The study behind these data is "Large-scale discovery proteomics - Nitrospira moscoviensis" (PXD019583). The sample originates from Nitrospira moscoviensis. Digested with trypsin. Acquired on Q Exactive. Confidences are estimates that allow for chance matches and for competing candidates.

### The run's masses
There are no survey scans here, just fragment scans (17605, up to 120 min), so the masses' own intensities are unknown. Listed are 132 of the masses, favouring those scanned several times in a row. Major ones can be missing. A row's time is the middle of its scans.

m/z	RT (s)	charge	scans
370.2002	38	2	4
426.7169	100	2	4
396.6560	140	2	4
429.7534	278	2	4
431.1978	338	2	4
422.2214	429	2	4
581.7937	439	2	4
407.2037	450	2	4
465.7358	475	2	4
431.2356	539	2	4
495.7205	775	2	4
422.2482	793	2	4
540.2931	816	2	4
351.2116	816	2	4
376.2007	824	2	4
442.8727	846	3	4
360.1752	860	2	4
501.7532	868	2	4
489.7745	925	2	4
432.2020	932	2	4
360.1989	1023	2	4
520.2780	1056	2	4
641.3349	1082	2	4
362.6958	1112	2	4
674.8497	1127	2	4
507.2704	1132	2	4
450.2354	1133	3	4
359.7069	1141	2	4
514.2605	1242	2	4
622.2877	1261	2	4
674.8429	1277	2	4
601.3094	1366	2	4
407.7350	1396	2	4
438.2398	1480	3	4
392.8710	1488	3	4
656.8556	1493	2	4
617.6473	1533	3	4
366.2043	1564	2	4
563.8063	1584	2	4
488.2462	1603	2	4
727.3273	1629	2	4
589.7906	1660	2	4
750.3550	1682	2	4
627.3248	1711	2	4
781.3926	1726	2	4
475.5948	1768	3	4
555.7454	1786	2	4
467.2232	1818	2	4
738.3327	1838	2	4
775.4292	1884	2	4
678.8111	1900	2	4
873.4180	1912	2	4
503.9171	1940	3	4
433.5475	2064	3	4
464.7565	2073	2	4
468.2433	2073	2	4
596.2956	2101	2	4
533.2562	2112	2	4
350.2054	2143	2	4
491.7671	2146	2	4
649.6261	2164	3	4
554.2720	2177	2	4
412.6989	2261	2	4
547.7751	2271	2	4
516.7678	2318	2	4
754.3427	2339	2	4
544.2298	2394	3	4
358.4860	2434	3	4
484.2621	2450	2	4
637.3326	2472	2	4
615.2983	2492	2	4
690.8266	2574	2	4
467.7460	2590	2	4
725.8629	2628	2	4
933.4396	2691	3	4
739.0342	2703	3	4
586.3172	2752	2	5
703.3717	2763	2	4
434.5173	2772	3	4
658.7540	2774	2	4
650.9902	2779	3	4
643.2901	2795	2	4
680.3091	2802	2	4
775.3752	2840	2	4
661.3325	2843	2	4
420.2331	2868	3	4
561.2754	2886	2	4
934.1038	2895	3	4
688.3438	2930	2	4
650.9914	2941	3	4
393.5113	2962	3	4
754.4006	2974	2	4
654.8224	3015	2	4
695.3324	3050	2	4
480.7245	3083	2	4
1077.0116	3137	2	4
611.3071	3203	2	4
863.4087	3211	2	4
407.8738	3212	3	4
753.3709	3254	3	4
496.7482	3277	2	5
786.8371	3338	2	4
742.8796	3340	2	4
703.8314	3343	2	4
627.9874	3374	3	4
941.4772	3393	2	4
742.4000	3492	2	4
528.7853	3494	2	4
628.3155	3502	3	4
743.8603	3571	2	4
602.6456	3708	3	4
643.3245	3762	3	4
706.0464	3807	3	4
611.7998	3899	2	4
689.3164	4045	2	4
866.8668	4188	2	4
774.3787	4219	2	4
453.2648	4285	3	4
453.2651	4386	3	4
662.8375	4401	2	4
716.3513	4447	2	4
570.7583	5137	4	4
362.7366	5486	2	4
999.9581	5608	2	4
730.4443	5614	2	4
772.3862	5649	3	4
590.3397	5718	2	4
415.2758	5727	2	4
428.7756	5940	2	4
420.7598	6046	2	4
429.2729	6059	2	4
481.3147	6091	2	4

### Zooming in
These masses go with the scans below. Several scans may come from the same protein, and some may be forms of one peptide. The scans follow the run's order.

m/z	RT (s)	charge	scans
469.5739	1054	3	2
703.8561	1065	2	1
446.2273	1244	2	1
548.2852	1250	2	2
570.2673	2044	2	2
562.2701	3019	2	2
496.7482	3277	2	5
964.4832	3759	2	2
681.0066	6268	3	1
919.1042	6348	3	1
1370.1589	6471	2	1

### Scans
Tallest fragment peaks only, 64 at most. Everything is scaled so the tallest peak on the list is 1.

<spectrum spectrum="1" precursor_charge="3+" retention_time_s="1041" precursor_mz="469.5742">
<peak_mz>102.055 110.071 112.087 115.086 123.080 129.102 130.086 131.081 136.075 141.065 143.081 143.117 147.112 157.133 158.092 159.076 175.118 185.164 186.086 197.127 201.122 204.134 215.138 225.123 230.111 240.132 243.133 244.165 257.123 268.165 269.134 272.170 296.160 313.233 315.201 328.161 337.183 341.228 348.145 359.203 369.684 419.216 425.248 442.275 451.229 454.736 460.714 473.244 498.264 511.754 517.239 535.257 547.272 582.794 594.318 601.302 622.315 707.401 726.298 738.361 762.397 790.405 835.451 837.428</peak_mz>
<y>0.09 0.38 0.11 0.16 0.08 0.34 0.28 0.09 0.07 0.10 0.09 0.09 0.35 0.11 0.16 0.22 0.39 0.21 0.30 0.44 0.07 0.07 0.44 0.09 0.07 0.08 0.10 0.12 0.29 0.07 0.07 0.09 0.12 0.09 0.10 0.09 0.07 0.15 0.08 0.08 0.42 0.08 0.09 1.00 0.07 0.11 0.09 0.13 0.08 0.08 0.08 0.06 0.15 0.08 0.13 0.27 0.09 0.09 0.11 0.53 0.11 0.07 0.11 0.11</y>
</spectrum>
Annotated peaks: a1 = 102.055, imm(H) = 110.071, imm(R-NH3) = 112.087, y1-NH3 = 158.092, y1 = 175.118, a2 = 215.138, b2-H2O = 225.123, b2 = 243.133, int(AAN) = 257.123, y2 = 272.170, b3-H2O = 296.160, int(AANA) = 328.161, y3 = 359.203, y6^2 = 369.684, y7^2 = 419.216, y8^2 = 454.736, y4 = 473.244, y9^2 = 511.754, y10^2 = 547.272, y11^2 = 582.794, y5 = 601.302, y6 = 738.361, y7 = 837.428
Proposed peptide: ELAANAVHQNSPR
How sure: 0.99

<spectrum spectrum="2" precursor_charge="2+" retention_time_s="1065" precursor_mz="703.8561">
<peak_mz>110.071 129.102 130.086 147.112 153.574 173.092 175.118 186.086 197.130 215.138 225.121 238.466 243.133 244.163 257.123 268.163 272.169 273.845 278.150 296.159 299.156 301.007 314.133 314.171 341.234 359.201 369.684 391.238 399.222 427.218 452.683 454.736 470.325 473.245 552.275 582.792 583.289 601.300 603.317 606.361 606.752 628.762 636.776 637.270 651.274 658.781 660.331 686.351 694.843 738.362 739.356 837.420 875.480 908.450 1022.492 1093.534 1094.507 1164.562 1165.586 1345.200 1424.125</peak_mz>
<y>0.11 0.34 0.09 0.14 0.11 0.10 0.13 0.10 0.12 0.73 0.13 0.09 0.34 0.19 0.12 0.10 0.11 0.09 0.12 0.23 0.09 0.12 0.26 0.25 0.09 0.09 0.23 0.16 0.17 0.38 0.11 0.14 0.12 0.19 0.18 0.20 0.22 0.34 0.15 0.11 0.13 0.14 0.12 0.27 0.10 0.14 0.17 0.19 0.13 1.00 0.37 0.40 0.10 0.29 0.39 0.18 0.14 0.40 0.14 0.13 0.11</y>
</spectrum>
Same neutral mass as scan 1, at another charge and at about the same time. Recurring here: that scan's y3, y4, y5, y6, y6^2, y7, y8^2 and y11^2.
Annotated peaks: imm(H) = 110.071, y1 = 175.118, int(AN) = 186.086, a2 = 215.138, b2-H2O = 225.121, b2 = 243.133, int(AAN) = 257.123, y2 = 272.169, b3-H2O = 296.159, b3 = 314.171, y3 = 359.201, y6^2 = 369.684, y8^2 = 454.736, y4 = 473.245, b6-H2O = 552.275, y11^2 = 582.792, y5-H2O = 583.289, y5 = 601.300, precursor-H2O^2 = 694.843, y6 = 738.362, y7 = 837.420, y8 = 908.450, y9 = 1022.492, y10 = 1093.534, y11 = 1164.562
Proposed peptide: ELAANAVHQNSPR
How sure: 0.99

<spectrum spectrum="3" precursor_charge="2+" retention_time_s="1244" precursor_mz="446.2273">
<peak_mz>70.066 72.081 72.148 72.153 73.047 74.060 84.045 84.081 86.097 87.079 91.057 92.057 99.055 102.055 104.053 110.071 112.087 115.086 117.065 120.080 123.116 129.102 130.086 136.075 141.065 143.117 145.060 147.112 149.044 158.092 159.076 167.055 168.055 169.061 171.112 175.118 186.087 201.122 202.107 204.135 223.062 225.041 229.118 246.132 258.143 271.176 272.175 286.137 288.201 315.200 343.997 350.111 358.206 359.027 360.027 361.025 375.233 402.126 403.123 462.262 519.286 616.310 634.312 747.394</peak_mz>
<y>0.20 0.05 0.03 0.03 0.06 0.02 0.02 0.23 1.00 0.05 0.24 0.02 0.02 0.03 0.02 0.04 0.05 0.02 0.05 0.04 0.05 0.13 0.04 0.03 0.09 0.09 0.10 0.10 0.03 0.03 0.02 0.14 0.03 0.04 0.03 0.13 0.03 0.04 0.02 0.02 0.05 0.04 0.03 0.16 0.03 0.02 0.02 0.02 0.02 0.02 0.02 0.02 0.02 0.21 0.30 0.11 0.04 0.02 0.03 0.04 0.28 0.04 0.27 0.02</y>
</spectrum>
Annotated peaks: imm(L/I) = 86.097, imm(R-NH3) = 112.087, a2 = 117.065, b2 = 145.060, y1-NH3 = 158.092, y1 = 175.118, b3 = 258.143, y2-NH3 = 271.176, int(GLD) = 286.137, y2 = 288.201, y3-NH3 = 358.206, y3 = 375.233, y4 = 462.262, y5 = 519.286, y6 = 634.312, y7 = 747.394
Proposed peptide: SGLDGSSIR
How sure: 0.99

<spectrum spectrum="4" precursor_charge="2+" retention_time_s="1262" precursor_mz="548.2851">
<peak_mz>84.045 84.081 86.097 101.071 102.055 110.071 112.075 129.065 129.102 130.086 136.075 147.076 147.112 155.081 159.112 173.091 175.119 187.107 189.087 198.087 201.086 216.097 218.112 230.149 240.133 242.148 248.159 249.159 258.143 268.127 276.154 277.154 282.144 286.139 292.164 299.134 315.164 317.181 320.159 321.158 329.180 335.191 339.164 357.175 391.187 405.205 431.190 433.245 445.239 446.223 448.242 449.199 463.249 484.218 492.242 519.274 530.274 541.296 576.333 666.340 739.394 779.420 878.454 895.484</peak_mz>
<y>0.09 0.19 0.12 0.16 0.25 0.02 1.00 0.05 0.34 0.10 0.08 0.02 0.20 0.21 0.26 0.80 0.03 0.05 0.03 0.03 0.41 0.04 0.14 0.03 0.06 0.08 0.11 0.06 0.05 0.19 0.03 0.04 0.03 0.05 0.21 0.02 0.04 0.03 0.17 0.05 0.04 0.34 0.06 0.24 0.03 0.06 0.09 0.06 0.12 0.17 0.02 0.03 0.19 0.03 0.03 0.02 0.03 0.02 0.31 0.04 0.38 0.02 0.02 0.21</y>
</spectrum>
Annotated peaks: imm(E-H2O) = 84.045, imm(K-NH3) = 84.081, imm(L/I) = 86.097, imm(Q) = 101.071, imm(E) = 102.055, y1-H2O = 129.102, y1-NH3 = 130.086, imm(Y) = 136.075, y1 = 147.112, a2 = 173.091, int(ST) = 189.087, int(QS-H2O) = 198.087, b2 = 201.086, int(QS) = 216.097, y2-H2O = 230.149, int(LQ) = 242.148, y2 = 248.159, int(YL-CO) = 249.159, int(EK(fo)-CO) = 258.143, int(EK(fo)-H2O) = 268.127, int(YL) = 277.154, int(EK(fo)) = 286.139, int(K(fo)Y-CO) = 292.164, y3-H2O = 317.181, int(K(fo)Y) = 320.159, a3 = 329.180, y3 = 335.191, b3-H2O = 339.164, b3 = 357.175, int(EK(fo)Y-H2O) = 431.190, int(K(fo)YL) = 433.245, y4-H2O = 445.239, y4-NH3 = 446.223, y7^2 = 448.242, int(EK(fo)Y) = 449.199, y4 = 463.249, int(YLQS) = 492.242, y5 = 576.333, y6 = 739.394, y7-NH3 = 878.454, y7 = 895.484
Proposed peptide: AEK(fo)YLQSTK
How sure: 0.90

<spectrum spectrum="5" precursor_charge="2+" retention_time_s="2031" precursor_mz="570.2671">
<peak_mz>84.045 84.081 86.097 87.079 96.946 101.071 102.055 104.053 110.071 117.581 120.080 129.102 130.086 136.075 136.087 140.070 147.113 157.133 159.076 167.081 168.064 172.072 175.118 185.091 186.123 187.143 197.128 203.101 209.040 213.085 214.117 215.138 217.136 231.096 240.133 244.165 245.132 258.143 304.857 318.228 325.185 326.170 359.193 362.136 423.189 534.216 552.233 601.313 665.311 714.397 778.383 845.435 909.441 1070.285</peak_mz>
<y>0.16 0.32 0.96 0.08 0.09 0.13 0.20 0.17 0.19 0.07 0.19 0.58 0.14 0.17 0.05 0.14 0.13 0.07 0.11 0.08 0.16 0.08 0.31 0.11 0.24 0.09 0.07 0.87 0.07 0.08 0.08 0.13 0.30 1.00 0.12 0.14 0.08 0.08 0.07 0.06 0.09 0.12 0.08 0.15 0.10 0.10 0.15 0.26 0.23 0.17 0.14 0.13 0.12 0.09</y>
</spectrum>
Annotated peaks: imm(E-H2O) = 84.045, imm(K-NH3) = 84.081, imm(L/I) = 86.097, imm(E) = 102.055, imm(M) = 104.053, y1-H2O = 129.102, y1-NH3 = 130.086, y1 = 147.113, a2 = 203.101, b2-H2O = 213.085, int(MI-CO) = 217.136, b2 = 231.096, int(MI) = 245.132, y2-H2O = 258.143, y3-CH4SO = 359.193, b3 = 362.136, y3 = 423.189, y4-H2O = 534.216, y4 = 552.233, y5 = 665.311, y6-CH4SO = 714.397, y7-CH4SO = 845.435, y7 = 909.441
Proposed peptide: TEMILEM(ox)EK
How sure: 0.99

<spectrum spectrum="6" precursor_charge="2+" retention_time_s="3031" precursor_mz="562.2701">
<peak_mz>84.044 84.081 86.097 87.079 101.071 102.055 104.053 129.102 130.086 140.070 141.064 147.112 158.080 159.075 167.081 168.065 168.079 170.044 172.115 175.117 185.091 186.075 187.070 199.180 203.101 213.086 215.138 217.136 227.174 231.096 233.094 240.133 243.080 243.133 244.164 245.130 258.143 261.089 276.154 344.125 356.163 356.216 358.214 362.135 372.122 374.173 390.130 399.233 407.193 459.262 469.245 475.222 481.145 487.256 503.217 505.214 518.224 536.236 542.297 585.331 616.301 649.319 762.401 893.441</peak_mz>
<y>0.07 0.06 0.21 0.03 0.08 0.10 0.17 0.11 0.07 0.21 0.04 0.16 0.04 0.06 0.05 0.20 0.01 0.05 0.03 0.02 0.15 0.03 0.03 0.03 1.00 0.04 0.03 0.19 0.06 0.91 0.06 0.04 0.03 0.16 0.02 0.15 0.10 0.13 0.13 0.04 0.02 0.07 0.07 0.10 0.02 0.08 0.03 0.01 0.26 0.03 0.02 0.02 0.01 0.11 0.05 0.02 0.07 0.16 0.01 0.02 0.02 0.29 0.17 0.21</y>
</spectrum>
Relative to scan 5, the neutral mass is about 15.99 Da lighter. Shared peaks include that scan's b2, b3 and y1. Shifted by that mass: scan 5's y3 to 407.193, y4 to 536.236, y5 to 649.319, y7 to 893.441.
Annotated peaks: imm(E-H2O) = 84.044, imm(K-NH3) = 84.081, imm(L/I) = 86.097, imm(E) = 102.055, imm(M) = 104.053, y1-H2O = 129.102, y1-NH3 = 130.086, y1 = 147.112, int(IL-CO) = 199.180, a2 = 203.101, b2-H2O = 213.086, int(LE-CO) = 215.138, int(MI-CO) = 217.136, int(IL) = 227.174, b2 = 231.096, int(EM-CO) = 233.094, int(EM-H2O) = 243.080, int(LE) = 243.133, int(MI) = 245.130, y2-H2O = 258.143, int(EM) = 261.089, y2 = 276.154, b3-H2O = 344.125, int(EMI-H2O) = 356.163, int(ILE) = 356.216, int(MIL) = 358.214, b3 = 362.135, int(EME-H2O) = 372.122, int(EMI) = 374.173, int(EME) = 390.130, y3 = 407.193, b4 = 475.222, int(EMIL) = 487.256, int(LEME) = 503.217, y4-H2O = 518.224, y4 = 536.236, y5 = 649.319, y6 = 762.401, y7 = 893.441
Proposed peptide: TEMILEMEK
How sure: 0.99

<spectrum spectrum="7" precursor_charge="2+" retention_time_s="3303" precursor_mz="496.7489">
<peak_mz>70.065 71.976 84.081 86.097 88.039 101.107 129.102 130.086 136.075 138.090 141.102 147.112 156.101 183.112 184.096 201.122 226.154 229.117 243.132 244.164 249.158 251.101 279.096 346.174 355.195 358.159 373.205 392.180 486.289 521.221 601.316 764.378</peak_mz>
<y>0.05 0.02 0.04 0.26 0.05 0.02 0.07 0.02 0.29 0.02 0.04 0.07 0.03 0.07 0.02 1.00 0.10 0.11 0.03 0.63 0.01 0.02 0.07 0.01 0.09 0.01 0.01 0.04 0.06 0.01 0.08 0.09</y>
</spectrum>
Annotated peaks: imm(P) = 70.065, imm(K-NH3) = 84.081, imm(L/I) = 86.097, a1 = 88.039, imm(K) = 101.107, y1-H2O = 129.102, y1-NH3 = 130.086, imm(Y) = 136.075, y1 = 147.112, a2 = 201.122, y2-H2O = 226.154, b2 = 229.117, int(LE) = 243.132, y2 = 244.164, int(YD-CO) = 251.101, int(YD) = 279.096, y3-H2O = 355.195, int(DLE) = 358.159, y3 = 373.205, b3 = 392.180, y4 = 486.289, int(YDLE) = 521.221, y5 = 601.316, y6 = 764.378
Proposed peptide: DLYDLEPK
How sure: 0.99

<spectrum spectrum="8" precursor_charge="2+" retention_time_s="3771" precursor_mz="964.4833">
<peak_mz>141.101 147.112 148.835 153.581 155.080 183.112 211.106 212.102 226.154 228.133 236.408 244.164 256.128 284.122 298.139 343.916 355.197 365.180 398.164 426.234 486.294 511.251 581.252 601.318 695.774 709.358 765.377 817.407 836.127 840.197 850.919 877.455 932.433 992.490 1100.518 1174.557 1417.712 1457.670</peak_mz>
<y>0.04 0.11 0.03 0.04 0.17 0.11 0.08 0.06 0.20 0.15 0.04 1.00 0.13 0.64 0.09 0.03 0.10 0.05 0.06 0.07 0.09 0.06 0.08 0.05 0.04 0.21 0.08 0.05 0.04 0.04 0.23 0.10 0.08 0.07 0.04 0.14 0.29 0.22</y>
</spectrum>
Compared with scan 7, this peptide measures about 935.47 Da heavier. Shared peaks include that scan's y1, y2, y4 and y5.
Annotated peaks: y1 = 147.112, int(PG) = 155.080, b2-NH3 = 211.106, int(NP) = 212.102, y2-H2O = 226.154, b2 = 228.133, y2 = 244.164, int(PGE) = 284.122, int(EPA) = 298.139, y3-H2O = 355.197, b4-NH3 = 365.180, int(NPGE) = 398.164, int(PAEK) = 426.234, y4 = 486.294, b5 = 511.251, int(PGEPAE) = 581.252, y5 = 601.318, y12^2 = 709.358, y13-NH3^2 = 765.377, y15^2 = 850.919, y7 = 877.455, y8 = 992.490, y12 = 1417.712
Proposed peptide: INPGEPAEKDLYDLEPK
How sure: 0.99

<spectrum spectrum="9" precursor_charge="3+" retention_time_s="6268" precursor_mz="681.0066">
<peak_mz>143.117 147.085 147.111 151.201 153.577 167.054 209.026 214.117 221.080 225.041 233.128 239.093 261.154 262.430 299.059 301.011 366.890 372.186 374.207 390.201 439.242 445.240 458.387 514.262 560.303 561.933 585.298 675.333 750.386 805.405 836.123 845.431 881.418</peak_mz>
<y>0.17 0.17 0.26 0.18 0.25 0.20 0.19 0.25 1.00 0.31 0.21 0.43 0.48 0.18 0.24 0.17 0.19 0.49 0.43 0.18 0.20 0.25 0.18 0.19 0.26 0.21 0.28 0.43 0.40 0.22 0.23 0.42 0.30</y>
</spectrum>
Annotated peaks: y1 = 147.111, a2 = 233.128, y2 = 261.154, y3-H2O = 372.186, b3 = 374.207, y3 = 390.201, b4 = 445.240, y5 = 560.303, y6 = 675.333, b7 = 750.386, y8 = 845.431, b8 = 881.418
Proposed peptide: PYLAFSAMLMAGLDGIENK
How sure: 0.99

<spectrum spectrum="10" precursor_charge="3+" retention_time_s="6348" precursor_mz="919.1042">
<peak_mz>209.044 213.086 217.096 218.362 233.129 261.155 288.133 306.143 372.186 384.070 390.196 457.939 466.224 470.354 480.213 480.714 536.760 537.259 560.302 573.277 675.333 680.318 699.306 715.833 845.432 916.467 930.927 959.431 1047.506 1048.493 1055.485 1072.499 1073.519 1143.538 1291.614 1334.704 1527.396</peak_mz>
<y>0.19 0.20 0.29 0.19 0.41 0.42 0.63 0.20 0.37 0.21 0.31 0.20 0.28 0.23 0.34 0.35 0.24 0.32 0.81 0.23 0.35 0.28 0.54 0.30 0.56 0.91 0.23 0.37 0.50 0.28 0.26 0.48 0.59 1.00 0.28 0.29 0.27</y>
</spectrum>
Against scan 9, the neutral mass is about 714.29 Da heavier. Shared peaks include that scan's y2, y3, y5, y6 and y8.
Annotated peaks: int(PD) = 213.086, y2 = 261.155, int(AFS-H2O) = 288.133, int(AFS) = 306.143, y3-H2O = 372.186, y3 = 390.196, y5 = 560.302, y6 = 675.333, b7 = 699.306, y8 = 845.432, y9 = 916.467, b9 = 959.431, y10 = 1047.506, b10-NH3 = 1055.485, b10 = 1072.499, b11 = 1143.538
Proposed peptide: FPDPGANPYLAFSAM(ox)LMAGLDGIENK
How sure: 0.90

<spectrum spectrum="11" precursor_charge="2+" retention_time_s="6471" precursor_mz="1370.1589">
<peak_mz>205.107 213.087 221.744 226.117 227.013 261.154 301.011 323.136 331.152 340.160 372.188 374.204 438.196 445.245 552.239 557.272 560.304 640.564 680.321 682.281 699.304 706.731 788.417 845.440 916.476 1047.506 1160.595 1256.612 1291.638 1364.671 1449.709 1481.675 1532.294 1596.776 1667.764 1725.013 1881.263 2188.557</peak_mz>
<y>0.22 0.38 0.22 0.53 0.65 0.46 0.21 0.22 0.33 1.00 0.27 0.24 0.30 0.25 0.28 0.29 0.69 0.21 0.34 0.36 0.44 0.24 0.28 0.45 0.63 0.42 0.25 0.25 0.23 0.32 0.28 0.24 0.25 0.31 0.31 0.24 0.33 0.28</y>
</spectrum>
Against scan 10, the neutral mass is about 15.99 Da lighter. The peaks in common include that scan's b7, y2, y5, y8, y9 and y10.
Annotated peaks: int(PGA) = 226.117, y2 = 261.154, int(PGAN) = 340.160, y3-H2O = 372.188, int(PDPGA) = 438.196, int(PYLA) = 445.245, int(PDPGAN) = 552.239, y5 = 560.304, b7-NH3 = 682.281, b7 = 699.304, y7 = 788.417, y8 = 845.440, y9 = 916.476, y10 = 1047.506, y11 = 1160.595, y12 = 1291.638, y14 = 1449.709, y15 = 1596.776
Proposed peptide: FPDPGANPYLAFSAMLMAGLDGIENK
How sure: 0.90

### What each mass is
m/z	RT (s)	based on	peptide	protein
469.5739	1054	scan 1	ELAANAVHQNSPR	Sigma-54 dependent transcriptional regulator (A0A0K2GHD4)
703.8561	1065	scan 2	ELAANAVHQNSPR	Sigma-54 dependent transcriptional regulator (A0A0K2GHD4)
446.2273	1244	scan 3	SGLDGSSIR	glnA
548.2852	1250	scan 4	AEK(fo)YLQSTK	glnA
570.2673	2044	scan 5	TEMILEM(ox)EK	glnA
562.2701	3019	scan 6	TEMILEMEK	glnA
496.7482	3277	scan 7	DLYDLEPK	glnA
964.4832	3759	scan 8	INPGEPAEKDLYDLEPK	glnA
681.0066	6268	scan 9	PYLAFSAMLMAGLDGIENK	glnA
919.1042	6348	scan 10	FPDPGANPYLAFSAM(ox)LMAGLDGIENK	glnA
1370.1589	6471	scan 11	FPDPGANPYLAFSAMLMAGLDGIENK	glnA

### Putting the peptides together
- Scans 3, 4, 5, 6, 7, 8, 9, 10 and 11: 7 peptides of Glutamine synthetase (glnA, A0A0K2G9R8). These scans cover residues 48-56, 112-120, 192-200 and 360-402 of its 469 residues.